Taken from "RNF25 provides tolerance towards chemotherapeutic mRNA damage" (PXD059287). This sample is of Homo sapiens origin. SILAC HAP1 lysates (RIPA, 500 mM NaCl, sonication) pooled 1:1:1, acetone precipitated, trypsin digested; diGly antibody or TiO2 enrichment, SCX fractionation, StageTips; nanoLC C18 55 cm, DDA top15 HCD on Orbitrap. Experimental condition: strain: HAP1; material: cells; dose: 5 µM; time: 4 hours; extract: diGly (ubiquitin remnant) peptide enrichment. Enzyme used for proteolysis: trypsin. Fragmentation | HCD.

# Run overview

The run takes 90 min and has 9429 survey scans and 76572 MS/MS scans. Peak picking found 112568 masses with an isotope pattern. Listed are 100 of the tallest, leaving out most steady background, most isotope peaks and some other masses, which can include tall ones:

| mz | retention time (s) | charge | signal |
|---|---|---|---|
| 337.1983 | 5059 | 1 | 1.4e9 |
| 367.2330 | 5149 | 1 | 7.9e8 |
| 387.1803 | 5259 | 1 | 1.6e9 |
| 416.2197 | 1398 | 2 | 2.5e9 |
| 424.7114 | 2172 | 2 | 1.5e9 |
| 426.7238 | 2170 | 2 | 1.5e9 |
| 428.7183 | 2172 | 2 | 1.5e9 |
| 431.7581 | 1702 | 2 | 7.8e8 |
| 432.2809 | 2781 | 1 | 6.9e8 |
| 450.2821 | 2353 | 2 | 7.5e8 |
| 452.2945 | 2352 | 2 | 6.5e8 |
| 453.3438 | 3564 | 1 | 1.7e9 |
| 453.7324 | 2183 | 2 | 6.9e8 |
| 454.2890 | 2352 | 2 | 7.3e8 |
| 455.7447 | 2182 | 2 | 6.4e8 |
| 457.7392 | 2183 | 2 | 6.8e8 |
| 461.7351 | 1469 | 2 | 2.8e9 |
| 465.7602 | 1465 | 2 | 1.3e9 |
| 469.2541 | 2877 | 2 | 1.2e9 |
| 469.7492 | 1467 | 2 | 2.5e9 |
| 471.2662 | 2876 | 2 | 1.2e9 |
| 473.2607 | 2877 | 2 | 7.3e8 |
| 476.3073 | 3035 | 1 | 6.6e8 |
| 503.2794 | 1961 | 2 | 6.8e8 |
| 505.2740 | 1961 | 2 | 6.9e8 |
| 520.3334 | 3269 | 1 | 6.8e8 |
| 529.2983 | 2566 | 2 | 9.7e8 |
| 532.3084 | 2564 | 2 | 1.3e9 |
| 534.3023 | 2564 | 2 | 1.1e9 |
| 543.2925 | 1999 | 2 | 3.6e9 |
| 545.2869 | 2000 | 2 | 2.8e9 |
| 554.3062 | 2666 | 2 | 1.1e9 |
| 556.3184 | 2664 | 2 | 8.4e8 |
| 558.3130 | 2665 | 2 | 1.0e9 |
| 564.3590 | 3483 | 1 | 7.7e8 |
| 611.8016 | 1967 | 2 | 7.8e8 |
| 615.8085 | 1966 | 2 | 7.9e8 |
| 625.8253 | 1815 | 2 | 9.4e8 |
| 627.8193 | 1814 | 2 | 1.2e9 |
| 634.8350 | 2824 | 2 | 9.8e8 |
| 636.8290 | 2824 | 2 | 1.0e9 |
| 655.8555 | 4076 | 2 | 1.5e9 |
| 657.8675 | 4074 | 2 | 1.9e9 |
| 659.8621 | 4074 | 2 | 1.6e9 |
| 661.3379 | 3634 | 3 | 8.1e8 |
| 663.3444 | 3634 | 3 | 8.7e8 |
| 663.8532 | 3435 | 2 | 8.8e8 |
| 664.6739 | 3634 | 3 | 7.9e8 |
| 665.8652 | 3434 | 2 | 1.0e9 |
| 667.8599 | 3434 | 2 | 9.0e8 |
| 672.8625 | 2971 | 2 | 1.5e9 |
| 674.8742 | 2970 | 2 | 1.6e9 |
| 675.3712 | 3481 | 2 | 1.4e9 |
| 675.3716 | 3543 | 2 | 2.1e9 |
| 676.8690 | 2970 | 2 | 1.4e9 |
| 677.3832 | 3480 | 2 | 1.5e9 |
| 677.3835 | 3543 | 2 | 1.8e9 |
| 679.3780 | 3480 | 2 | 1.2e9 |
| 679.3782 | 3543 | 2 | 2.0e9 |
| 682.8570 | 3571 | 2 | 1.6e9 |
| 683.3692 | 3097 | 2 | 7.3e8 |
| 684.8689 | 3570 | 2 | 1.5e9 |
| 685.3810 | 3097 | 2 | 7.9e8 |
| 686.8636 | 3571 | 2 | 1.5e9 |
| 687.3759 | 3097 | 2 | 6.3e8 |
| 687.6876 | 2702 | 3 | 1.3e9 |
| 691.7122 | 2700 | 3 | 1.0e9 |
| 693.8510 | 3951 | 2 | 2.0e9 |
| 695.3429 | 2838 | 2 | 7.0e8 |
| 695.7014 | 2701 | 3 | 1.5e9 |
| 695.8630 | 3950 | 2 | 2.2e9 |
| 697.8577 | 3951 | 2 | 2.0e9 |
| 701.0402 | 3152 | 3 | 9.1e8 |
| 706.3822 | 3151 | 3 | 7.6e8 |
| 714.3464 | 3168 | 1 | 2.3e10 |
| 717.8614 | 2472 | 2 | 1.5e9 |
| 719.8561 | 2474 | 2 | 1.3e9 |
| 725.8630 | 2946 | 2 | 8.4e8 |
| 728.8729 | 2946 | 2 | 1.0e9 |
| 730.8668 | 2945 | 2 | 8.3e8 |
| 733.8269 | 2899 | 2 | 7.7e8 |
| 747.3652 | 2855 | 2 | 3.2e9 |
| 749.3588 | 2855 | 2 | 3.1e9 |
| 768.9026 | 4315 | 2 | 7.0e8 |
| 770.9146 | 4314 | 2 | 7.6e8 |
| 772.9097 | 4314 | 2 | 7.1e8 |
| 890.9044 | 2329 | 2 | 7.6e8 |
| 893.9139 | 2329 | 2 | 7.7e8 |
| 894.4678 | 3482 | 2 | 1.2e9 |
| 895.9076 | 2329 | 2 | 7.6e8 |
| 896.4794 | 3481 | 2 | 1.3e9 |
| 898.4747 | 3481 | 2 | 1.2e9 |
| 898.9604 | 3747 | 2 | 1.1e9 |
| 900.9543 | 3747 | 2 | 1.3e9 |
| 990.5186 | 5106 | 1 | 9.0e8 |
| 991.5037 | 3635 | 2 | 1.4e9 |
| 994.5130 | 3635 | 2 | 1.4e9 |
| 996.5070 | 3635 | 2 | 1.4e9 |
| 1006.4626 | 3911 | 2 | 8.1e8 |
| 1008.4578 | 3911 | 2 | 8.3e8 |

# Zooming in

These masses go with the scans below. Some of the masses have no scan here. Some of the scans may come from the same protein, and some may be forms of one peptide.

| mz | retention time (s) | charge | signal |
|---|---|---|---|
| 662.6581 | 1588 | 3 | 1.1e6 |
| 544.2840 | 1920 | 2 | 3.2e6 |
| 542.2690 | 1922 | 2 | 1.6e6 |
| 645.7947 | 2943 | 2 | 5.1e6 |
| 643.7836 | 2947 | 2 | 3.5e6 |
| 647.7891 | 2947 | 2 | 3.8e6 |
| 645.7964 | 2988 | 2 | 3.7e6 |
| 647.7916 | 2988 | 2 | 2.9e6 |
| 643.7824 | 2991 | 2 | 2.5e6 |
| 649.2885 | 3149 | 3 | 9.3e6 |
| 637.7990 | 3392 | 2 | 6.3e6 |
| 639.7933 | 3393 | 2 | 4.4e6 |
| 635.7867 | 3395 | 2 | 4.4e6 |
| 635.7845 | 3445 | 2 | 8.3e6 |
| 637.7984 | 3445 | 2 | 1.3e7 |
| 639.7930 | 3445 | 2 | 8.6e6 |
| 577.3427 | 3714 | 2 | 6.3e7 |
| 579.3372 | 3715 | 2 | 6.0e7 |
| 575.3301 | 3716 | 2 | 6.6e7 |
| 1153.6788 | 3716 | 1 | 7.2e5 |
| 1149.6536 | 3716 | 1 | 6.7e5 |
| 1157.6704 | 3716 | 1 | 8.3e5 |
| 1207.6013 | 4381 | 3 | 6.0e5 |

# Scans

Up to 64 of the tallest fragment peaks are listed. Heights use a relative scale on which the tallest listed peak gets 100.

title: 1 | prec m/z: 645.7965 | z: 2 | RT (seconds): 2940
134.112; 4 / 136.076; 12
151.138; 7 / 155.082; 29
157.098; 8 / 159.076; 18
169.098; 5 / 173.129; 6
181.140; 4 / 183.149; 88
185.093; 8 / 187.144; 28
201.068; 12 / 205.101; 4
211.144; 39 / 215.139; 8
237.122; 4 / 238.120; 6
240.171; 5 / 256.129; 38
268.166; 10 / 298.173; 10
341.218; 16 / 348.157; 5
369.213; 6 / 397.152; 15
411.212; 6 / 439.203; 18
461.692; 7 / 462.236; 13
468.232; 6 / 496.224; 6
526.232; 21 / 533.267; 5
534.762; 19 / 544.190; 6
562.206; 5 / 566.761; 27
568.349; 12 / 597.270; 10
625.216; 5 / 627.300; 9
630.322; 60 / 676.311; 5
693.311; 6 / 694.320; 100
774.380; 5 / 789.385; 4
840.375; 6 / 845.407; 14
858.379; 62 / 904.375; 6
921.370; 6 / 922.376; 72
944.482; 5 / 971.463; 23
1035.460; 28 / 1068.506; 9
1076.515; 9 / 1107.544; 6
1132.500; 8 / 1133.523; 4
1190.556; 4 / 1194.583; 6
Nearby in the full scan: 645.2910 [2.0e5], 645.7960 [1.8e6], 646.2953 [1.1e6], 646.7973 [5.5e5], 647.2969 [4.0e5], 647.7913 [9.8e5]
Peaks accounted for:
| m/z | ion |
|---|---|
| 151.138 | y1 |
| 298.173 | y2 |
| 526.232 | y3 |
| 922.376 | y6 |
| 461.692 | y6++ |
| 1035.460 | y7 |
| 566.761 | y8++ |
| 159.076 | b2 |
| 256.129 | b3 |
| 369.213 | b4 |
| 597.270 | b5 |
| 694.320 | b6 |
| 134.112 | y1-NH3 |
| 533.267 | y4-CH4SO |
| 630.322 | y5-CH4SO |
| 858.379 | y6-CH4SO |
| 971.463 | y7-CH4SO |
| 534.762 | y8-CH4SO++ |
| 238.120 | b3-H2O |
| 676.311 | b6-H2O |
| 341.218 | a4 |
| 268.166 | internal-GPL |
| 397.152 | internal-C[+125.0477]PA |
| 439.203 | internal-PLC[+125.0477] |
| 496.224 | internal-GPLC[+125.0477] |
| 544.190 | internal-PAC[+125.0477]M[+15.9949] |
Candidates, best first:
1) TGPLC[+125.0477]PAC[+125.0477]M[+15.9949]K[+4.0251] | 90%

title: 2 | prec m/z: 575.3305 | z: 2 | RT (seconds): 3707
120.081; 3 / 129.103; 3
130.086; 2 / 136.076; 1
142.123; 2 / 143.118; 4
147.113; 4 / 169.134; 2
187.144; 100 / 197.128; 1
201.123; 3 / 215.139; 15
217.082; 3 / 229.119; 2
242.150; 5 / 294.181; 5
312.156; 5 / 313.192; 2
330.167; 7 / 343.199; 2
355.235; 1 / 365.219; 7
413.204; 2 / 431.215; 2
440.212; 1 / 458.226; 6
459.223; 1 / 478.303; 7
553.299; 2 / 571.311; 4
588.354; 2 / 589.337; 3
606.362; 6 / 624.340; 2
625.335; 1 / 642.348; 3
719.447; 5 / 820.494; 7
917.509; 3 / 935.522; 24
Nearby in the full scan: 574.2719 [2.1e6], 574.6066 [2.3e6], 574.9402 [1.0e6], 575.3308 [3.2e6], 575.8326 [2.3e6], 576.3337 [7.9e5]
Peaks accounted for:
| m/z | ion |
|---|---|
| 147.113 | y1 |
| 294.181 | y2 |
| 365.219 | y3 |
| 478.303 | y4 |
| 606.362 | y5 |
| 719.447 | y6 |
| 820.494 | y7 |
| 935.522 | y8 |
| 215.139 | b2 |
| 330.167 | b3 |
| 431.215 | b4 |
| 129.103 | y1-H2O |
| 130.086 | y1-NH3 |
| 589.337 | y5-NH3 |
| 917.509 | y8-H2O |
| 197.128 | b2-H2O |
| 312.156 | b3-H2O |
| 413.204 | b4-H2O |
| 187.144 | a2 |
| 201.123 | internal-LD-CO |
| 217.082 | internal-DT |
| 229.119 | internal-LD |
| 242.150 | internal-IQ |
| 343.199 | internal-TIQ |
| 355.235 | internal-IQL |
| 458.226 | internal-DTIQ |
| 120.081 | imm. F |
Candidates, best first:
1) TLDTIQLAFK | 99%

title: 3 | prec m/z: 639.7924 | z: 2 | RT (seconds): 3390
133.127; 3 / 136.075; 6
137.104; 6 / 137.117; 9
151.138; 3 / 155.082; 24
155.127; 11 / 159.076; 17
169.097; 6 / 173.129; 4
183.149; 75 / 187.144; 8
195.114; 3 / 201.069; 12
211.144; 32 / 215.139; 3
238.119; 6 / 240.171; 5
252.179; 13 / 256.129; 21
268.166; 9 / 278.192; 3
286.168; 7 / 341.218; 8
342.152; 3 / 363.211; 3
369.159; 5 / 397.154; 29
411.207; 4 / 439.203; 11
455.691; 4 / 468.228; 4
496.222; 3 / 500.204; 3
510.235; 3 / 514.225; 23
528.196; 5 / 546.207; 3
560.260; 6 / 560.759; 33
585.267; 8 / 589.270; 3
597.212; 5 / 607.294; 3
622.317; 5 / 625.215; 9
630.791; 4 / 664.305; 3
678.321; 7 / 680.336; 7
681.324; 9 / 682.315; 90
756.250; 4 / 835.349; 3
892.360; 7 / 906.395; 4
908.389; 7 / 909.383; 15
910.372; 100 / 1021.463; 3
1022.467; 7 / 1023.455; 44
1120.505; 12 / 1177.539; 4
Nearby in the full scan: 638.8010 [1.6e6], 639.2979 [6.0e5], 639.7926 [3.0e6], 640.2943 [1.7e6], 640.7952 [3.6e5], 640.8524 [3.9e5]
Against scan 1, the neutral mass is about 12.01 Da lighter. The peaks in common include that scan's b2 and b3. Shifted by that mass, divided by the ion's charge: that scan's y2 to 286.168, y3 to 514.225, y6 to 910.372, y6++ to 455.691, y7 to 1023.455.
Peaks accounted for:
| m/z | ion |
|---|---|
| 155.127 | y1 |
| 286.168 | y2 |
| 514.225 | y3 |
| 585.267 | y4 |
| 682.315 | y5 |
| 910.372 | y6 |
| 455.691 | y6++ |
| 1023.455 | y7 |
| 1120.505 | y8 |
| 560.759 | y8++ |
| 1177.539 | y9 |
| 589.270 | y9++ |
| 159.076 | b2 |
| 256.129 | b3 |
| 137.117 | y1-H2O |
| 238.119 | b3-H2O |
| 630.791 | prec-H2O++ |
| 155.082 | internal-GP |
| 169.097 | internal-PA |
| 183.149 | internal-PL-CO |
| 211.144 | internal-PL |
| 268.166 | internal-GPL |
| 397.154 | internal-C[+125.0477]PA |
| 439.203 | internal-PLC[+125.0477] |
| 496.222 | internal-GPLC[+125.0477] |
| 528.196 | internal-PAC[+125.0477]M |
| 607.294 | internal-PLC[+125.0477]PA |
| 625.215 | internal-C[+125.0477]PAC[+125.0477] |
| 835.349 | internal-PLC[+125.0477]PAC[+125.0477] |
Candidates, best first:
1) TGPLC[+125.0477]PAC[+125.0477]MK[+8.0142] | 90%

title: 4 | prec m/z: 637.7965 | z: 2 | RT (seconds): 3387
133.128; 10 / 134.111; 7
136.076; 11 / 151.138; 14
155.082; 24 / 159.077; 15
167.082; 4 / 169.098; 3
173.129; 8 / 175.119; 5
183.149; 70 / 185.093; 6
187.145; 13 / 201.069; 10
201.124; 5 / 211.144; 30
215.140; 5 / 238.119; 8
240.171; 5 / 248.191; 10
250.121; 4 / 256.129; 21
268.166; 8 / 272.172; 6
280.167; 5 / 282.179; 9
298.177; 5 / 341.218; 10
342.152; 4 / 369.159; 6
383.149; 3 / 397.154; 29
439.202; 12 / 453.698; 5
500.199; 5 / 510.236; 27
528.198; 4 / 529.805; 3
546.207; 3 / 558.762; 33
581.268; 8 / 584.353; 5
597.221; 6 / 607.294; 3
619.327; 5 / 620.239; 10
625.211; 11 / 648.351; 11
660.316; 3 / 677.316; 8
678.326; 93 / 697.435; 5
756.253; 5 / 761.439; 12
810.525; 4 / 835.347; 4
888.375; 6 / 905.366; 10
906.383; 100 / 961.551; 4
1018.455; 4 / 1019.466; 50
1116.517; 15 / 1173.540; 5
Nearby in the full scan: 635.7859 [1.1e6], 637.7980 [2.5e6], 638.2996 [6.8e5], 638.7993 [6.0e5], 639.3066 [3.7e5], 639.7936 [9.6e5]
Relative to scan 1, the neutral mass is about 16.00 Da lighter. Shared peaks include that scan's b2, b3 and y1. Shifted by that mass, divided by the ion's charge: scan 1's y2 to 282.179, y3 to 510.236, y6 to 906.383, y6++ to 453.698, y7 to 1019.466.
Peaks accounted for:
| m/z | ion |
|---|---|
| 151.138 | y1 |
| 282.179 | y2 |
| 510.236 | y3 |
| 581.268 | y4 |
| 678.326 | y5 |
| 906.383 | y6 |
| 453.698 | y6++ |
| 1019.466 | y7 |
| 1116.517 | y8 |
| 558.762 | y8++ |
| 1173.540 | y9 |
| 159.077 | b2 |
| 256.129 | b3 |
| 133.128 | y1-H2O |
| 134.111 | y1-NH3 |
| 238.119 | b3-H2O |
| 155.082 | internal-GP |
| 169.098 | internal-PA |
| 183.149 | internal-PL-CO |
| 211.144 | internal-PL |
| 268.166 | internal-GPL |
| 397.154 | internal-C[+125.0477]PA |
| 439.202 | internal-PLC[+125.0477] |
| 528.198 | internal-PAC[+125.0477]M |
| 607.294 | internal-PLC[+125.0477]PA |
| 625.211 | internal-C[+125.0477]PAC[+125.0477] |
| 835.347 | internal-PLC[+125.0477]PAC[+125.0477] |
Candidates, best first:
1) TGPLC[+125.0477]PAC[+125.0477]MK[+4.0251] | 90%

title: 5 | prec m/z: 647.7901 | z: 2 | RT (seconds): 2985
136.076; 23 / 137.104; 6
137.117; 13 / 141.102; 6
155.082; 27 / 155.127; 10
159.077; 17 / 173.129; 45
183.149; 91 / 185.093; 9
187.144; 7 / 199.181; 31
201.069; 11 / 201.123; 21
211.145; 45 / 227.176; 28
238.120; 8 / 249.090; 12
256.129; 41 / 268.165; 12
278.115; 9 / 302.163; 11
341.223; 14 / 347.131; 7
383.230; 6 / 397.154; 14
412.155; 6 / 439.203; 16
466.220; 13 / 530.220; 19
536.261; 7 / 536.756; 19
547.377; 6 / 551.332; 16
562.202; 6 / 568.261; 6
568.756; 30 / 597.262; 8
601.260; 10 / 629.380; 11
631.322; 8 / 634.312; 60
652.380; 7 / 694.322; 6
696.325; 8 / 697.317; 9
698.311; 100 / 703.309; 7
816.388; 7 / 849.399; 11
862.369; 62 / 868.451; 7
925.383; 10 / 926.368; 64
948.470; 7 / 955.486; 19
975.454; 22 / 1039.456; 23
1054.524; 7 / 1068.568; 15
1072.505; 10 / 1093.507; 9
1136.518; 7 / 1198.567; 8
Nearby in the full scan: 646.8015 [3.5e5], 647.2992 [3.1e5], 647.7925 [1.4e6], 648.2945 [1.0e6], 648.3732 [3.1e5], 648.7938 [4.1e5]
Compared with scan 3, the neutral mass is about 16.00 Da heavier. Shared peaks include scan 3's b2, b3 and y1. Shifted by that mass: scan 3's y2 to 302.163, y3 to 530.220, y4 to 601.260, y5 to 698.311, y6 to 926.368.
Peaks accounted for:
| m/z | ion |
|---|---|
| 155.127 | y1 |
| 302.163 | y2 |
| 530.220 | y3 |
| 601.260 | y4 |
| 698.311 | y5 |
| 926.368 | y6 |
| 1039.456 | y7 |
| 568.756 | y8++ |
| 159.077 | b2 |
| 256.129 | b3 |
| 694.322 | b6 |
| 137.117 | y1-H2O |
| 466.220 | y3-CH4SO |
| 634.312 | y5-CH4SO |
| 862.369 | y6-CH4SO |
| 975.454 | y7-CH4SO |
| 1072.505 | y8-CH4SO |
| 536.756 | y8-CH4SO++ |
| 238.120 | b3-H2O |
| 268.165 | internal-GPL |
| 397.154 | internal-C[+125.0477]PA |
| 439.203 | internal-PLC[+125.0477] |
Candidates, best first:
1) TGPLC[+125.0477]PAC[+125.0477]M[+15.9949]K[+8.0142] | 90%

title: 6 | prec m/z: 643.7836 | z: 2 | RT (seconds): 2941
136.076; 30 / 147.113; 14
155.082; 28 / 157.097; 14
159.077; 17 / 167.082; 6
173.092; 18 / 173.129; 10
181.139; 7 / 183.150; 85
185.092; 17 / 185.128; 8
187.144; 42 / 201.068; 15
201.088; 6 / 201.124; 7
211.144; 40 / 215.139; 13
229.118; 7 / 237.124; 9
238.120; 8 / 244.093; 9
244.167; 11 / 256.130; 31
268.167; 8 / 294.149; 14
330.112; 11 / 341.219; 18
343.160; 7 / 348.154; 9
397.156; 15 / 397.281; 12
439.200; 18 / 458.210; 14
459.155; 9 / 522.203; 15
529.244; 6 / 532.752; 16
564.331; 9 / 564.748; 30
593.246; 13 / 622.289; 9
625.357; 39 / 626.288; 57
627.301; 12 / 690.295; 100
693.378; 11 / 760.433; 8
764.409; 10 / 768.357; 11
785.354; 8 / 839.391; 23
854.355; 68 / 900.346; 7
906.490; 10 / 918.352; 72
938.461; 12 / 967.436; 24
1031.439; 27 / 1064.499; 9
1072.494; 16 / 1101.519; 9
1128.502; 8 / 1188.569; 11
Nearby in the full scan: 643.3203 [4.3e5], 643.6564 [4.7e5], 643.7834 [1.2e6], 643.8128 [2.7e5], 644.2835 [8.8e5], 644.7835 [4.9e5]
Compared with scan 1, this peptide measures about 4.03 Da lighter. Recurring here: scan 1's b2 and b3. Moved by the same mass: that scan's y1 to 147.113, y2 to 294.149, y3 to 522.203, y6 to 918.352, y7 to 1031.439.
Peaks accounted for:
| m/z | ion |
|---|---|
| 147.113 | y1 |
| 294.149 | y2 |
| 522.203 | y3 |
| 593.246 | y4 |
| 690.295 | y5 |
| 918.352 | y6 |
| 1031.439 | y7 |
| 1128.502 | y8 |
| 564.748 | y8++ |
| 159.077 | b2 |
| 256.130 | b3 |
| 458.210 | y3-CH4SO |
| 529.244 | y4-CH4SO |
| 854.355 | y6-CH4SO |
| 967.436 | y7-CH4SO |
| 1064.499 | y8-CH4SO |
| 532.752 | y8-CH4SO++ |
| 238.120 | b3-H2O |
| 268.167 | internal-GPL |
| 397.156 | internal-C[+125.0477]PA |
| 439.200 | internal-PLC[+125.0477] |
Candidates, best first:
1) TGPLC[+125.0477]PAC[+125.0477]M[+15.9949]K | 90%

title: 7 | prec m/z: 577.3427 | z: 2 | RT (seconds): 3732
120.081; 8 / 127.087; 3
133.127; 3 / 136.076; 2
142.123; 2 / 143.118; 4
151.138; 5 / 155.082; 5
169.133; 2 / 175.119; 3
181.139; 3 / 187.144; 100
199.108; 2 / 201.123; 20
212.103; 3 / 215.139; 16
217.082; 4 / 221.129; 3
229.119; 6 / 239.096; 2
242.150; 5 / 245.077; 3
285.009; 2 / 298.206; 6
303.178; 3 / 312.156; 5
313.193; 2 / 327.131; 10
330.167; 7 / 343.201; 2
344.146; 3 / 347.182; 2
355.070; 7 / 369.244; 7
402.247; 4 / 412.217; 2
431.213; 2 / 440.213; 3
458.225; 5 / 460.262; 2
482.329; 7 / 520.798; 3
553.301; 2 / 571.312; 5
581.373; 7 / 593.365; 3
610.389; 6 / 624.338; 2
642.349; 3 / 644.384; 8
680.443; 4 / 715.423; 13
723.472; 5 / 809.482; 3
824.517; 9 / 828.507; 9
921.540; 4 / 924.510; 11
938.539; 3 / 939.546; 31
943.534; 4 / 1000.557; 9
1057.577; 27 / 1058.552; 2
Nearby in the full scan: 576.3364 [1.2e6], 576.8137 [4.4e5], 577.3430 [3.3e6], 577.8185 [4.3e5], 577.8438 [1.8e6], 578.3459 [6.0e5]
Against scan 2, the neutral mass is about 4.02 Da heavier. The peaks in common include scan 2's b2, b3 and b4. Moved by the same mass: that scan's y1 to 151.138, y2 to 298.206, y3 to 369.244, y4 to 482.329, y5 to 610.389.
Peaks accounted for:
| m/z | ion |
|---|---|
| 151.138 | y1 |
| 298.206 | y2 |
| 369.244 | y3 |
| 482.329 | y4 |
| 610.389 | y5 |
| 723.472 | y6 |
| 824.517 | y7 |
| 939.546 | y8 |
| 215.139 | b2 |
| 330.167 | b3 |
| 431.213 | b4 |
| 133.127 | y1-H2O |
| 593.365 | y5-NH3 |
| 921.540 | y8-H2O |
| 312.156 | b3-H2O |
| 187.144 | a2 |
| 201.123 | internal-LD-CO |
| 217.082 | internal-DT |
| 229.119 | internal-LD |
| 242.150 | internal-IQ |
| 343.201 | internal-TIQ |
| 458.225 | internal-DTIQ |
| 120.081 | imm. F |
Candidates, best first:
1) TLDTIQLAFK[Label:2H(4)] | 99%

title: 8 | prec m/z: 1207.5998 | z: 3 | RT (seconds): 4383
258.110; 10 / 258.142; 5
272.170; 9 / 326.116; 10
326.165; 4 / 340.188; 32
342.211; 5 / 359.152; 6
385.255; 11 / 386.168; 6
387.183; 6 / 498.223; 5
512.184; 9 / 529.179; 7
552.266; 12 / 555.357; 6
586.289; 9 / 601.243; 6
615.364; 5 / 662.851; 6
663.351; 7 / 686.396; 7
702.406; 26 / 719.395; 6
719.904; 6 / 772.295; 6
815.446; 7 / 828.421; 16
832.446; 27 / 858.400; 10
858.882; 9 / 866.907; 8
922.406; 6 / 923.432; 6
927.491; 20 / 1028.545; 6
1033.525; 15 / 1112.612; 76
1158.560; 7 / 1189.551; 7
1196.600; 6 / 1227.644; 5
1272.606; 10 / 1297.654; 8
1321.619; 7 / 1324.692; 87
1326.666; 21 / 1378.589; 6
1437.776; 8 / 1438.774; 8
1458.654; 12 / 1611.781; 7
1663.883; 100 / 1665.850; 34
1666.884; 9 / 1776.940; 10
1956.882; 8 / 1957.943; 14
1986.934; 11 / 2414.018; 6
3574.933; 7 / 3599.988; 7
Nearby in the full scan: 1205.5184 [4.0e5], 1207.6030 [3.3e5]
Peaks accounted for:
| m/z | ion |
|---|---|
| 272.170 | y2 |
| 385.255 | y3 |
| 555.357 | y5 |
| 686.396 | y6 |
| 815.446 | y7 |
| 1112.612 | y10 |
| 1227.644 | y11 |
| 1324.692 | y12 |
| 662.851 | y12++ |
| 1437.776 | y13 |
| 719.395 | y13++ |
| 1663.883 | y15 |
| 832.446 | y15++ |
| 1776.940 | y16 |
| 258.142 | b3 |
| 387.183 | b4 |
| 586.289 | b6 |
| 828.421 | b7 |
| 927.491 | b8 |
| 1028.545 | b9 |
| 1272.606 | b11 |
| 1458.654 | b13 |
| 858.400 | b15++ |
| 922.406 | b16++ |
| 1956.882 | b17 |
| 258.110 | internal-EQ |
| 340.188 | internal-IPE |
| 342.211 | internal-K[GG]V |
| 386.168 | internal-QEQ |
| 552.266 | internal-PELPD |
| 663.351 | y12++ isotope |
| 1438.774 | y13 isotope |
Candidates, best first:
1) VASEAQK[GG]VTEDGEQEQIPELPDPSLEMGILPR with an M+1 precursor | 95%

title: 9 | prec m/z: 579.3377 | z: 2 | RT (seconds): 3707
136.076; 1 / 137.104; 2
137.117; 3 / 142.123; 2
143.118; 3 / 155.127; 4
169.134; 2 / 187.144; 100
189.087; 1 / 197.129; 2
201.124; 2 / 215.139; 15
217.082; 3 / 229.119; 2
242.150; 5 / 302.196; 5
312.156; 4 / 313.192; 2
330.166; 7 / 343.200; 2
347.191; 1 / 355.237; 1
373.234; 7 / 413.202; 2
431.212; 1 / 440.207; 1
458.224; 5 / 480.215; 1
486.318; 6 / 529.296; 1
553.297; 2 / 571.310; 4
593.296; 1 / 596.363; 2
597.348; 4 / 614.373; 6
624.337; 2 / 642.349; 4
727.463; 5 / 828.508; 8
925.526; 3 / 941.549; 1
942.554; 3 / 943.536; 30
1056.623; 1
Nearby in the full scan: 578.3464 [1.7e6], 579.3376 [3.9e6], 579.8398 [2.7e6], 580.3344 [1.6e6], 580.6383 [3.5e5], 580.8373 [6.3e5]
Against scan 2, the neutral mass is about 8.01 Da heavier. Shared peaks include scan 2's b2, b3 and b4. Moved by the same mass: that scan's y1 to 155.127, y2 to 302.196, y3 to 373.234, y4 to 486.318, y5 to 614.373.
Peaks accounted for:
| m/z | ion |
|---|---|
| 155.127 | y1 |
| 302.196 | y2 |
| 373.234 | y3 |
| 486.318 | y4 |
| 614.373 | y5 |
| 727.463 | y6 |
| 828.508 | y7 |
| 943.536 | y8 |
| 1056.623 | y9 |
| 215.139 | b2 |
| 330.166 | b3 |
| 431.212 | b4 |
| 137.117 | y1-H2O |
| 597.348 | y5-NH3 |
| 925.526 | y8-H2O |
| 197.129 | b2-H2O |
| 312.156 | b3-H2O |
| 413.202 | b4-H2O |
| 187.144 | a2 |
| 189.087 | internal-DT-CO |
| 201.124 | internal-LD-CO |
| 217.082 | internal-DT |
| 229.119 | internal-LD |
| 242.150 | internal-IQ |
| 343.200 | internal-TIQ |
| 355.237 | internal-IQL |
| 458.224 | internal-DTIQ |
Candidates, best first:
1) TLDTIQLAFK[Label:13C(6)15N(2)] | 99%

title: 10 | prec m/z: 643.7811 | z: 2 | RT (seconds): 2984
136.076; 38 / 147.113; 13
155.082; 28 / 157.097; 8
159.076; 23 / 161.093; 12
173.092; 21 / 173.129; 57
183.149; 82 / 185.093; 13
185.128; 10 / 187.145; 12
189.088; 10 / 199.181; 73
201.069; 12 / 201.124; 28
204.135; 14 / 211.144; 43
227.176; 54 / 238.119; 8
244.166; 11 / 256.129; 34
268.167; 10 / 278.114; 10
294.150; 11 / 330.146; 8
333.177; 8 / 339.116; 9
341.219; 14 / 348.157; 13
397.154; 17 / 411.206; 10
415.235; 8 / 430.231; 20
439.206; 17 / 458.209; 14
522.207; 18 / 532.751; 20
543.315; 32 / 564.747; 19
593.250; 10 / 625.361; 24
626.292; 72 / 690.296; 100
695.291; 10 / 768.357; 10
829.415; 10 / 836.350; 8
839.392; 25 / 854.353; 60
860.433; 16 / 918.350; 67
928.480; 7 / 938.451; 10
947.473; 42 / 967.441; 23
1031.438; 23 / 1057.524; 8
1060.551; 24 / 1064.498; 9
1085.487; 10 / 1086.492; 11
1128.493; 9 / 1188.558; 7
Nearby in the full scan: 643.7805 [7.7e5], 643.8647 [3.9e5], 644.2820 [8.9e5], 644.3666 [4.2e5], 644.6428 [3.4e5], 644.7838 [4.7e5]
Same precursor as scan 6. The peaks in common include scan 6's y2, y3, y4, y5, y6, y7, y8 and y8++.
Peaks accounted for:
| m/z | ion |
|---|---|
| 147.113 | y1 |
| 294.150 | y2 |
| 522.207 | y3 |
| 593.250 | y4 |
| 690.296 | y5 |
| 918.350 | y6 |
| 1031.438 | y7 |
| 1128.493 | y8 |
| 564.747 | y8++ |
| 159.076 | b2 |
| 256.129 | b3 |
| 458.209 | y3-CH4SO |
| 854.353 | y6-CH4SO |
| 967.441 | y7-CH4SO |
| 1064.498 | y8-CH4SO |
| 532.751 | y8-CH4SO++ |
| 238.119 | b3-H2O |
| 268.167 | internal-GPL |
| 397.154 | internal-C[+125.0477]PA |
Candidates, best first:
1) TGPLC[+125.0477]PAC[+125.0477]M[+15.9949]K | 90%

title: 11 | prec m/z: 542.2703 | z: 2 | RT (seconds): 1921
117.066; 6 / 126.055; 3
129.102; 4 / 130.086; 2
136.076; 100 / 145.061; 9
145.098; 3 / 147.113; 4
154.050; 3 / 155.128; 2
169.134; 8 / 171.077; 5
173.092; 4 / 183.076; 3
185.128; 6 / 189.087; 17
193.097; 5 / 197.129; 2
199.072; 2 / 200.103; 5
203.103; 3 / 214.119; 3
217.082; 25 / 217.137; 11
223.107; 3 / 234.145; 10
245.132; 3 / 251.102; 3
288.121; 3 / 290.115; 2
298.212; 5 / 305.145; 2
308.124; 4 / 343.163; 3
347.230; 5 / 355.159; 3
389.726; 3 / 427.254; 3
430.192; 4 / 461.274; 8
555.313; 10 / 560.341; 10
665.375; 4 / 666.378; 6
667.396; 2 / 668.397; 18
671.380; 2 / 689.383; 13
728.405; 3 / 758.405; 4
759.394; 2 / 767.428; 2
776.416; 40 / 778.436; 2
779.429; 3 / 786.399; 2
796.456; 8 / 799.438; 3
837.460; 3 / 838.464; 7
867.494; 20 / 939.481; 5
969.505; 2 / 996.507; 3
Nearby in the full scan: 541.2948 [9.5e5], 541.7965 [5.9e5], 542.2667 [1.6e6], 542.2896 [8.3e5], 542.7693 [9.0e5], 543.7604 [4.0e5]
Peaks accounted for:
| m/z | ion |
|---|---|
| 147.113 | y1 |
| 234.145 | y2 |
| 347.230 | y3 |
| 461.274 | y4 |
| 560.341 | y5 |
| 689.383 | y6 |
| 776.416 | y7 |
| 939.481 | y8 |
| 996.507 | y9 |
| 145.061 | b2 |
| 308.124 | b3 |
| 129.102 | y1-H2O |
| 130.086 | y1-NH3 |
| 671.380 | y6-H2O |
| 758.405 | y7-H2O |
| 759.394 | y7-NH3 |
| 290.115 | b3-H2O |
| 117.066 | a2 |
| 189.087 | internal-SE-CO |
| 199.072 | internal-SE-H2O |
| 214.119 | internal-VN |
| 217.082 | internal-SE |
| 223.107 | internal-YS-CO |
| 251.102 | internal-YS |
| 343.163 | internal-EVN |
| 430.192 | internal-SEVN |
| 136.076 | imm. Y |
Candidates, best first:
1) SGYSEVNLSK | 99%

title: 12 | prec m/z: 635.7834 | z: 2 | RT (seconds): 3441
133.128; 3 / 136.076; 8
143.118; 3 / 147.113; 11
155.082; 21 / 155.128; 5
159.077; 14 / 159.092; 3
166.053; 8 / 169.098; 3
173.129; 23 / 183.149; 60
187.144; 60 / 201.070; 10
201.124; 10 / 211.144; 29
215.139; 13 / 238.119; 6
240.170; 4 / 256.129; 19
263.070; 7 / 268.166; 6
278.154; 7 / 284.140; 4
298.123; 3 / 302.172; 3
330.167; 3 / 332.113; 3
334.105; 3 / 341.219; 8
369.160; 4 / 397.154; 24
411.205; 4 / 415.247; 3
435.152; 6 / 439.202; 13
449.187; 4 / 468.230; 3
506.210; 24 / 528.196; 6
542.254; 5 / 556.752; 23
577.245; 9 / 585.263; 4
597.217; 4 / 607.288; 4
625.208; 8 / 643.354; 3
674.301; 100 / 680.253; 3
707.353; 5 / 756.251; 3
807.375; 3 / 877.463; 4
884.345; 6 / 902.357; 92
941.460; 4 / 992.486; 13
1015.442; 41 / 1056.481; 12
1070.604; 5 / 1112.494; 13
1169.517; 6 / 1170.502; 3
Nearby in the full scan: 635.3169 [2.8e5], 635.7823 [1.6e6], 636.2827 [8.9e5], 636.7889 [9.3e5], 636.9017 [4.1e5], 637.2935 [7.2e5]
Against scan 4, this peptide measures about 4.03 Da lighter. Recurring here: that scan's b2 and b3. Moved by the same mass: scan 4's y1 to 147.113, y2 to 278.154, y3 to 506.210, y4 to 577.245, y5 to 674.301.
Peaks accounted for:
| m/z | ion |
|---|---|
| 147.113 | y1 |
| 278.154 | y2 |
| 506.210 | y3 |
| 577.245 | y4 |
| 674.301 | y5 |
| 902.357 | y6 |
| 1015.442 | y7 |
| 1112.494 | y8 |
| 556.752 | y8++ |
| 1169.517 | y9 |
| 585.263 | y9++ |
| 159.077 | b2 |
| 256.129 | b3 |
| 238.119 | b3-H2O |
| 155.082 | internal-GP |
| 169.098 | internal-PA |
| 183.149 | internal-PL-CO |
| 211.144 | internal-PL |
| 268.166 | internal-GPL |
| 397.154 | internal-C[+125.0477]PA |
| 439.202 | internal-PLC[+125.0477] |
| 528.196 | internal-PAC[+125.0477]M |
| 607.288 | internal-PLC[+125.0477]PA |
| 625.208 | internal-C[+125.0477]PAC[+125.0477] |
Candidates, best first:
1) TGPLC[+125.0477]PAC[+125.0477]MK | 90%

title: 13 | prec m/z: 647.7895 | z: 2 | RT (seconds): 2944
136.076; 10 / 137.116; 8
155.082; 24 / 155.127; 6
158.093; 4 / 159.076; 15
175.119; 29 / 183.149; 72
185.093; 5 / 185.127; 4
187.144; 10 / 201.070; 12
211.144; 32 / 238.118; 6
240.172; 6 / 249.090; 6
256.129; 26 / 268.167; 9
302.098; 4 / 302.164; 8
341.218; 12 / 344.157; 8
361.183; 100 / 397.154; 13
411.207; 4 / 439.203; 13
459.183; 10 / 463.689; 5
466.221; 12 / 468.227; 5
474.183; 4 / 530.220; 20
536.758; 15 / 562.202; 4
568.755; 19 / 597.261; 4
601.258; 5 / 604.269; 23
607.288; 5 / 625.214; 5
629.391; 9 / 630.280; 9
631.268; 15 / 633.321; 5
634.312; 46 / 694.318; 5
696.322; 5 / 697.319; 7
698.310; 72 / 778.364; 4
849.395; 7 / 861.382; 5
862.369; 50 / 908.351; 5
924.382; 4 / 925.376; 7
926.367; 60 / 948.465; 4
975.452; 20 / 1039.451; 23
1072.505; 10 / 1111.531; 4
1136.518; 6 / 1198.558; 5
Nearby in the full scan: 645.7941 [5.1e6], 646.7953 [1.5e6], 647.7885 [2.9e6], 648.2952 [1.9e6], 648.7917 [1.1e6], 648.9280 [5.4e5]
Same precursor as scan 5. The peaks in common include scan 5's y1, y2, y3, y4, y5, y6, y7 and y8++.
Peaks accounted for:
| m/z | ion |
|---|---|
| 155.127 | y1 |
| 302.164 | y2 |
| 530.220 | y3 |
| 601.258 | y4 |
| 698.310 | y5 |
| 926.367 | y6 |
| 463.689 | y6++ |
| 1039.451 | y7 |
| 568.755 | y8++ |
| 159.076 | b2 |
| 256.129 | b3 |
| 694.318 | b6 |
| 137.116 | y1-H2O |
| 466.221 | y3-CH4SO |
| 634.312 | y5-CH4SO |
| 862.369 | y6-CH4SO |
| 975.452 | y7-CH4SO |
| 1072.505 | y8-CH4SO |
| 536.758 | y8-CH4SO++ |
| 238.118 | b3-H2O |
| 268.167 | internal-GPL |
| 397.154 | internal-C[+125.0477]PA |
| 439.203 | internal-PLC[+125.0477] |
| 607.288 | internal-PLC[+125.0477]PA |
| 625.214 | internal-C[+125.0477]PAC[+125.0477] |
Candidates, best first:
1) TGPLC[+125.0477]PAC[+125.0477]M[+15.9949]K[+8.0142] | 90%

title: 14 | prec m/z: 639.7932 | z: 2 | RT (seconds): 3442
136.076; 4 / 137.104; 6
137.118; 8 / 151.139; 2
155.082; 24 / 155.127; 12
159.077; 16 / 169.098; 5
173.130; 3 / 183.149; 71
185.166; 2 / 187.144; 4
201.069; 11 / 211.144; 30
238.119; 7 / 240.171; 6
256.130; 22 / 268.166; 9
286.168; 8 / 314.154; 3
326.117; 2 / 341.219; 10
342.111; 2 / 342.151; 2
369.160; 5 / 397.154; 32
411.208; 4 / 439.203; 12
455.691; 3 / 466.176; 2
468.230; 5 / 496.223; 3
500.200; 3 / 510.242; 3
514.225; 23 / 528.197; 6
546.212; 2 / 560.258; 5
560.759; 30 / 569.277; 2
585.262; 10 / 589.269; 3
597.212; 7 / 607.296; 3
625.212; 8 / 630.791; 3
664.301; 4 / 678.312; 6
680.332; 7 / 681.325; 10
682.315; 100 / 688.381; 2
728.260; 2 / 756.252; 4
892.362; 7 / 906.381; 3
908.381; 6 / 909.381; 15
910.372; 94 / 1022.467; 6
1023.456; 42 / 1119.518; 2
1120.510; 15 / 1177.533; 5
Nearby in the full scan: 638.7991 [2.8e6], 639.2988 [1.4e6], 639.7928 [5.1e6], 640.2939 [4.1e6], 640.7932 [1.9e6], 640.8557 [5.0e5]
Same precursor as scan 3. Shared peaks include scan 3's y5, y6, y6++, y7, y8, y8++, y9 and y9++.
Peaks accounted for:
| m/z | ion |
|---|---|
| 155.127 | y1 |
| 286.168 | y2 |
| 514.225 | y3 |
| 585.262 | y4 |
| 682.315 | y5 |
| 910.372 | y6 |
| 455.691 | y6++ |
| 1023.456 | y7 |
| 1120.510 | y8 |
| 560.759 | y8++ |
| 1177.533 | y9 |
| 589.269 | y9++ |
| 159.077 | b2 |
| 256.130 | b3 |
| 137.118 | y1-H2O |
| 238.119 | b3-H2O |
| 630.791 | prec-H2O++ |
| 155.082 | internal-GP |
| 169.098 | internal-PA |
| 183.149 | internal-PL-CO |
| 211.144 | internal-PL |
| 268.166 | internal-GPL |
| 314.154 | internal-LC[+125.0477]-CO |
| 326.117 | internal-C[+125.0477]P |
| 342.151 | internal-LC[+125.0477] |
| 397.154 | internal-C[+125.0477]PA |
| 439.203 | internal-PLC[+125.0477] |
| 496.223 | internal-GPLC[+125.0477] |
| 510.242 | internal-LC[+125.0477]PA |
| 528.197 | internal-PAC[+125.0477]M |
| 607.296 | internal-PLC[+125.0477]PA |
| 625.212 | internal-C[+125.0477]PAC[+125.0477] |
Candidates, best first:
1) TGPLC[+125.0477]PAC[+125.0477]MK[+8.0142] | 90%

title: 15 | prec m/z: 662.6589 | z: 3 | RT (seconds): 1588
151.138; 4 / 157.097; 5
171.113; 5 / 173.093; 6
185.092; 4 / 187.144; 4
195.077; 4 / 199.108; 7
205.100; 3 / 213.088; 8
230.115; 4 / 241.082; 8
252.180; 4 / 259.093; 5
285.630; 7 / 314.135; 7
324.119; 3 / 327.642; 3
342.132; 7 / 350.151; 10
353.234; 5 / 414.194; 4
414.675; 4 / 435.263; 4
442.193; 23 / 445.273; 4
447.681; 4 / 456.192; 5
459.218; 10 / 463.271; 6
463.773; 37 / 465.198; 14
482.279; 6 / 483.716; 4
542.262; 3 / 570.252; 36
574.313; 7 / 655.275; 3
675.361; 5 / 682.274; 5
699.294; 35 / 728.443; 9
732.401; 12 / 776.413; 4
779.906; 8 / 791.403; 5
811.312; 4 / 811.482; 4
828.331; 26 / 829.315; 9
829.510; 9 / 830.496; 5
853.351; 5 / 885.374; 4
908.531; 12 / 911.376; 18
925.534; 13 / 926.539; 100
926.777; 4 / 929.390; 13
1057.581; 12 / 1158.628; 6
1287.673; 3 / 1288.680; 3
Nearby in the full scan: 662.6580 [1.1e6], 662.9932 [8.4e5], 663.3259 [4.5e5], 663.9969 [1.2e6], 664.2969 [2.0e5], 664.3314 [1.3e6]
Peaks accounted for: none
Candidates, best first: no peptide assigned

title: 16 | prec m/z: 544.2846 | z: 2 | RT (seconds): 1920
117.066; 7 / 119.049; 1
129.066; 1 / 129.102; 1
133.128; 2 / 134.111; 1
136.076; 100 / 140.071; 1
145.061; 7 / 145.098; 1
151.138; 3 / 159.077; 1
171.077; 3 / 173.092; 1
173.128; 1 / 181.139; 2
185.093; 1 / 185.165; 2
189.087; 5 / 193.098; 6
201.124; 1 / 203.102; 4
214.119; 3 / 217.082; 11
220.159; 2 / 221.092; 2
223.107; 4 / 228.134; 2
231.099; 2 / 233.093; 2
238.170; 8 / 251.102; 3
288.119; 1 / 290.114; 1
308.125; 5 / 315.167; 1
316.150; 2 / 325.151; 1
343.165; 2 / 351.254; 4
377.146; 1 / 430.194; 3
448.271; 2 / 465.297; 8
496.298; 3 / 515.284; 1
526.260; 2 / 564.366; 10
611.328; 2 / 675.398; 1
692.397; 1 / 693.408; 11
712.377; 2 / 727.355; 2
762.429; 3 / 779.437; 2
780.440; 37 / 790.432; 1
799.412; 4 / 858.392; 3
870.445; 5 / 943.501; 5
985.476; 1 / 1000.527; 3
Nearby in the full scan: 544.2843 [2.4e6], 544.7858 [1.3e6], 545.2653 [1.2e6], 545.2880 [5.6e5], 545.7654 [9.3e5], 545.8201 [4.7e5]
Relative to scan 11, the neutral mass is about 4.03 Da heavier. Recurring here: scan 11's b2 and b3. Shifted by that mass: scan 11's y1 to 151.138, y2 to 238.170, y3 to 351.254, y4 to 465.297, y5 to 564.366.
Peaks accounted for:
| m/z | ion |
|---|---|
| 151.138 | y1 |
| 238.170 | y2 |
| 351.254 | y3 |
| 465.297 | y4 |
| 564.366 | y5 |
| 693.408 | y6 |
| 780.440 | y7 |
| 943.501 | y8 |
| 1000.527 | y9 |
| 145.061 | b2 |
| 308.125 | b3 |
| 133.128 | y1-H2O |
| 134.111 | y1-NH3 |
| 220.159 | y2-H2O |
| 448.271 | y4-NH3 |
| 675.398 | y6-H2O |
| 762.429 | y7-H2O |
| 290.114 | b3-H2O |
| 377.146 | b4-H2O |
| 117.066 | a2 |
| 173.128 | internal-LS-CO |
| 189.087 | internal-SE-CO |
| 193.098 | internal-GY-CO |
| 201.124 | internal-LS |
| 214.119 | internal-VN |
| 217.082 | internal-SE |
| 221.092 | internal-GY |
| 223.107 | internal-YS-CO |
| 228.134 | internal-NL |
| 233.093 | internal-YS-H2O |
| 251.102 | internal-YS |
| 315.167 | internal-NLS |
| 316.150 | internal-SEV |
| 430.194 | internal-SEVN |
| 136.076 | imm. Y |
Candidates, best first:
1) SGYSEVNLSK[Label:2H(4)] | 99%

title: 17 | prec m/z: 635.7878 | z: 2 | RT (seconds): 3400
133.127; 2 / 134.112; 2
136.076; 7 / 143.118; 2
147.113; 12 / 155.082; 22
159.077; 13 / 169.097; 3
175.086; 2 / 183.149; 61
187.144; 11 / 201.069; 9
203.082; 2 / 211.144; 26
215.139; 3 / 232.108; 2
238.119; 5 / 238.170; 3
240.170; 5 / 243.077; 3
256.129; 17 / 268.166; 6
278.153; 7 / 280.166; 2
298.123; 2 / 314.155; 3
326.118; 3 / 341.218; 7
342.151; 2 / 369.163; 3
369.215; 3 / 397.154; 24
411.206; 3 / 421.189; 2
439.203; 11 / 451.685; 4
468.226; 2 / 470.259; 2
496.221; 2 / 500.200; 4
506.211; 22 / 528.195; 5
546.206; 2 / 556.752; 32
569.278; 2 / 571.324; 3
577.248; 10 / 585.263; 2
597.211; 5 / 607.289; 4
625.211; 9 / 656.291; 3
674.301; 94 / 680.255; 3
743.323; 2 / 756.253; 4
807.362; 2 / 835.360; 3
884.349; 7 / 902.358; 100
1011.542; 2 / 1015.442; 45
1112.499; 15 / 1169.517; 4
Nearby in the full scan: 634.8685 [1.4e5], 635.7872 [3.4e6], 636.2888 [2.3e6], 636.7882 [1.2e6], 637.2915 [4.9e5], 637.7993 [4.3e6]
Same precursor as scan 12. Shared peaks include scan 12's y4, y5, y6, y7, y8, y8++, y9 and y9++.
Peaks accounted for:
| m/z | ion |
|---|---|
| 147.113 | y1 |
| 278.153 | y2 |
| 506.211 | y3 |
| 577.248 | y4 |
| 674.301 | y5 |
| 902.358 | y6 |
| 451.685 | y6++ |
| 1015.442 | y7 |
| 1112.499 | y8 |
| 556.752 | y8++ |
| 1169.517 | y9 |
| 585.263 | y9++ |
| 159.077 | b2 |
| 256.129 | b3 |
| 369.215 | b4 |
| 238.119 | b3-H2O |
| 341.218 | a4 |
| 155.082 | internal-GP |
| 169.097 | internal-PA |
| 183.149 | internal-PL-CO |
| 211.144 | internal-PL |
| 268.166 | internal-GPL |
| 298.123 | internal-C[+125.0477]P-CO |
| 314.155 | internal-LC[+125.0477]-CO |
| 326.118 | internal-C[+125.0477]P |
| 342.151 | internal-LC[+125.0477] |
| 397.154 | internal-C[+125.0477]PA |
| 439.203 | internal-PLC[+125.0477] |
| 496.221 | internal-GPLC[+125.0477] |
| 528.195 | internal-PAC[+125.0477]M |
| 607.289 | internal-PLC[+125.0477]PA |
| 625.211 | internal-C[+125.0477]PAC[+125.0477] |
Candidates, best first:
1) TGPLC[+125.0477]PAC[+125.0477]MK | 90%

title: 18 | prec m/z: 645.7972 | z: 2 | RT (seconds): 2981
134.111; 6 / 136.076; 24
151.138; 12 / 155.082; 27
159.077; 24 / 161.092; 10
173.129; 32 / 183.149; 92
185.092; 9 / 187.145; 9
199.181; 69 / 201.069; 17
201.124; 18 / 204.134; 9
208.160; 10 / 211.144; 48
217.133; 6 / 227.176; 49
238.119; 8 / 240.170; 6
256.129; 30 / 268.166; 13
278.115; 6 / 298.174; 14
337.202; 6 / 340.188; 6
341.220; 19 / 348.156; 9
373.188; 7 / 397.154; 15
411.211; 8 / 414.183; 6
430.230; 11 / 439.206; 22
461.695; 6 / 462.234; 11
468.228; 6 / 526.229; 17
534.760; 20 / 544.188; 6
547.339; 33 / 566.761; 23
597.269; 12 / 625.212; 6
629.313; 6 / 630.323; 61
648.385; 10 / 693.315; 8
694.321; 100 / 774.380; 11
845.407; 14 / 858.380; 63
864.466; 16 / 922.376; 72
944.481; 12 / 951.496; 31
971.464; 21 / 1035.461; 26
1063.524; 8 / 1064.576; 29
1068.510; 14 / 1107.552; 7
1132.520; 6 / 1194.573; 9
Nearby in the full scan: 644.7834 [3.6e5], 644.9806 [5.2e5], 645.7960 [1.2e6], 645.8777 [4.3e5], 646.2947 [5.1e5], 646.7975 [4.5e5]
Same precursor as scan 1. The peaks in common include that scan's b6, y1, y2, y3, y6, y6++, y7 and y8++.
Peaks accounted for:
| m/z | ion |
|---|---|
| 151.138 | y1 |
| 298.174 | y2 |
| 526.229 | y3 |
| 922.376 | y6 |
| 461.695 | y6++ |
| 1035.461 | y7 |
| 1132.520 | y8 |
| 566.761 | y8++ |
| 159.077 | b2 |
| 256.129 | b3 |
| 597.269 | b5 |
| 694.321 | b6 |
| 134.111 | y1-NH3 |
| 462.234 | y3-CH4SO |
| 630.323 | y5-CH4SO |
| 858.380 | y6-CH4SO |
| 971.464 | y7-CH4SO |
| 1068.510 | y8-CH4SO |
| 534.760 | y8-CH4SO++ |
| 238.119 | b3-H2O |
| 268.166 | internal-GPL |
| 397.154 | internal-C[+125.0477]PA |
| 544.188 | internal-PAC[+125.0477]M[+15.9949] |
| 625.212 | internal-C[+125.0477]PAC[+125.0477] |
Candidates, best first:
1) TGPLC[+125.0477]PAC[+125.0477]M[+15.9949]K[+4.0251] | 90%

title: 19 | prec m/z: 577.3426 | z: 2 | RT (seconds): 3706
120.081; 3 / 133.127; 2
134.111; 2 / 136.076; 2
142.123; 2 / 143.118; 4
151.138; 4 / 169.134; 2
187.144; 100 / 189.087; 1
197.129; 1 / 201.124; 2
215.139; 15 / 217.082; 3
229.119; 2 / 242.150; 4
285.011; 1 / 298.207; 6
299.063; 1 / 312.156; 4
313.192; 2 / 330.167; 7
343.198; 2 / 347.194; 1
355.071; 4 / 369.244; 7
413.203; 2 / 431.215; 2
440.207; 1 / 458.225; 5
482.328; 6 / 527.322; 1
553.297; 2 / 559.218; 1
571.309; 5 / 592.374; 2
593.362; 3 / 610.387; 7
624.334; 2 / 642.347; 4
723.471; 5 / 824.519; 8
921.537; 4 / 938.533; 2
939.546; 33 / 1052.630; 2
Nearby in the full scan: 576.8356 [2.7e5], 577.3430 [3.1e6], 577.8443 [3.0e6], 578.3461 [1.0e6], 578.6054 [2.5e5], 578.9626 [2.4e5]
The same precursor as scan 7 and at about the same time. Recurring here: that scan's y1, y2, y3, y4, y5, y6, y7 and y8.
Peaks accounted for:
| m/z | ion |
|---|---|
| 151.138 | y1 |
| 298.207 | y2 |
| 369.244 | y3 |
| 482.328 | y4 |
| 610.387 | y5 |
| 723.471 | y6 |
| 824.519 | y7 |
| 939.546 | y8 |
| 1052.630 | y9 |
| 215.139 | b2 |
| 330.167 | b3 |
| 431.215 | b4 |
| 133.127 | y1-H2O |
| 134.111 | y1-NH3 |
| 593.362 | y5-NH3 |
| 921.537 | y8-H2O |
| 197.129 | b2-H2O |
| 312.156 | b3-H2O |
| 413.203 | b4-H2O |
| 187.144 | a2 |
| 189.087 | internal-DT-CO |
| 201.124 | internal-LD-CO |
| 217.082 | internal-DT |
| 229.119 | internal-LD |
| 242.150 | internal-IQ |
| 343.198 | internal-TIQ |
| 458.225 | internal-DTIQ |
| 120.081 | imm. F |
Candidates, best first:
1) TLDTIQLAFK[Label:2H(4)] | 99%

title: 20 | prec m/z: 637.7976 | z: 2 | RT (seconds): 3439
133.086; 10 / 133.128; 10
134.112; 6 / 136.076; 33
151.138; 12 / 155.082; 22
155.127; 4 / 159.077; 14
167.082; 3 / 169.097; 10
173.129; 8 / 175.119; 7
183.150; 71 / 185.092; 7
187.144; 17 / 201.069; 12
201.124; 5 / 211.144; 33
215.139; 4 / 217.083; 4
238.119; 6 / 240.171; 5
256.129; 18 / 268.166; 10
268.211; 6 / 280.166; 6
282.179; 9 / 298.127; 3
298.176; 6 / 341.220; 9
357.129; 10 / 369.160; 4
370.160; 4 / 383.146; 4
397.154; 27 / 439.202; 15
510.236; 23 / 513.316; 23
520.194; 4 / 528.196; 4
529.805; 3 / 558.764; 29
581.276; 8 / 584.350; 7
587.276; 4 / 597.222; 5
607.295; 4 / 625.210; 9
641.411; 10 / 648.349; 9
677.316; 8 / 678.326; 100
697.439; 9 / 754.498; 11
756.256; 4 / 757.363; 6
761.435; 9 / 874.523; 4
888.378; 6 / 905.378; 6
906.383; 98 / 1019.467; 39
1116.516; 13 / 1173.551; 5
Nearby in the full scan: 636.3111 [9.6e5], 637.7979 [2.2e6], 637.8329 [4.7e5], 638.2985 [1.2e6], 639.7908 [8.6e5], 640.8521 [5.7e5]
Same precursor as scan 4. The peaks in common include that scan's y3, y4, y5, y6, y7, y8, y8++ and y9.
Peaks accounted for:
| m/z | ion |
|---|---|
| 151.138 | y1 |
| 282.179 | y2 |
| 510.236 | y3 |
| 581.276 | y4 |
| 678.326 | y5 |
| 906.383 | y6 |
| 1019.467 | y7 |
| 1116.516 | y8 |
| 558.764 | y8++ |
| 1173.551 | y9 |
| 587.276 | y9++ |
| 159.077 | b2 |
| 256.129 | b3 |
| 133.128 | y1-H2O |
| 134.112 | y1-NH3 |
| 238.119 | b3-H2O |
| 155.082 | internal-GP |
| 169.097 | internal-PA |
| 183.150 | internal-PL-CO |
| 211.144 | internal-PL |
| 268.166 | internal-GPL |
| 397.154 | internal-C[+125.0477]PA |
| 439.202 | internal-PLC[+125.0477] |
| 528.196 | internal-PAC[+125.0477]M |
| 607.295 | internal-PLC[+125.0477]PA |
| 625.210 | internal-C[+125.0477]PAC[+125.0477] |
Candidates, best first:
1) TGPLC[+125.0477]PAC[+125.0477]MK[+4.0251] | 90%

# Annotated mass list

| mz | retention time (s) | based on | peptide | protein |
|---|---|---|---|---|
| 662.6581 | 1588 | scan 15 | no label | - |
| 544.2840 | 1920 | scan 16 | SGYSEVNLSK[Label:2H(4)] | POLA1 |
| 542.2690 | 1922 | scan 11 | SGYSEVNLSK | POLA1 |
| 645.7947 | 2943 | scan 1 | TGPLC[+125.0477]PAC[+125.0477]M[+15.9949]K[+4.0251] | POLA1 |
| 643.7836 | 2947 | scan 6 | TGPLC[+125.0477]PAC[+125.0477]M[+15.9949]K | POLA1 |
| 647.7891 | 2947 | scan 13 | TGPLC[+125.0477]PAC[+125.0477]M[+15.9949]K[+8.0142] | POLA1 |
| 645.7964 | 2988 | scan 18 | TGPLC[+125.0477]PAC[+125.0477]M[+15.9949]K[+4.0251] | POLA1 |
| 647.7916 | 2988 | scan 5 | TGPLC[+125.0477]PAC[+125.0477]M[+15.9949]K[+8.0142] | POLA1 |
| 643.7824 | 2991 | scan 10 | TGPLC[+125.0477]PAC[+125.0477]M[+15.9949]K | POLA1 |
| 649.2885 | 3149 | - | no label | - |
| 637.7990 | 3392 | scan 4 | TGPLC[+125.0477]PAC[+125.0477]MK[+4.0251] | POLA1 |
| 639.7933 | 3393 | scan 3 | TGPLC[+125.0477]PAC[+125.0477]MK[+8.0142] | POLA1 |
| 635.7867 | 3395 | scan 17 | TGPLC[+125.0477]PAC[+125.0477]MK | POLA1 |
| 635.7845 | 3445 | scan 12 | TGPLC[+125.0477]PAC[+125.0477]MK | POLA1 |
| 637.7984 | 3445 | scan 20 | TGPLC[+125.0477]PAC[+125.0477]MK[+4.0251] | POLA1 |
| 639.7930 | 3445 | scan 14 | TGPLC[+125.0477]PAC[+125.0477]MK[+8.0142] | POLA1 |
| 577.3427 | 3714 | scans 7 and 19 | TLDTIQLAFK[Label:2H(4)] | LPCAT1 |
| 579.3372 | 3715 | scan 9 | TLDTIQLAFK[Label:13C(6)15N(2)] | LPCAT1 |
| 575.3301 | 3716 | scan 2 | TLDTIQLAFK | LPCAT1 |
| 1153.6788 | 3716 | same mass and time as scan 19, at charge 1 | TLDTIQLAFK[Label:2H(4)] | LPCAT1 |
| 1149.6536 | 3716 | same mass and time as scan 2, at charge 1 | TLDTIQLAFK | LPCAT1 |
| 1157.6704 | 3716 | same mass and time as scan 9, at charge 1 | TLDTIQLAFK[Label:13C(6)15N(2)] | LPCAT1 |
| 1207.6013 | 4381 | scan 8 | VASEAQK[GG]VTEDGEQEQIPELPDPSLEMGILPR with an M+1 precursor | POLA1 |

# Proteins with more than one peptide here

- Scans 1, 3, 4, 5, 6, 8, 10, 11, 12, 13, 14, 16, 17, 18 and 20: 3 peptides of DNA polymerase alpha catalytic subunit (POLA1, P09884). These scans cover residues 882-913, 1367-1376 and 1444-1453 of its 1462 residues.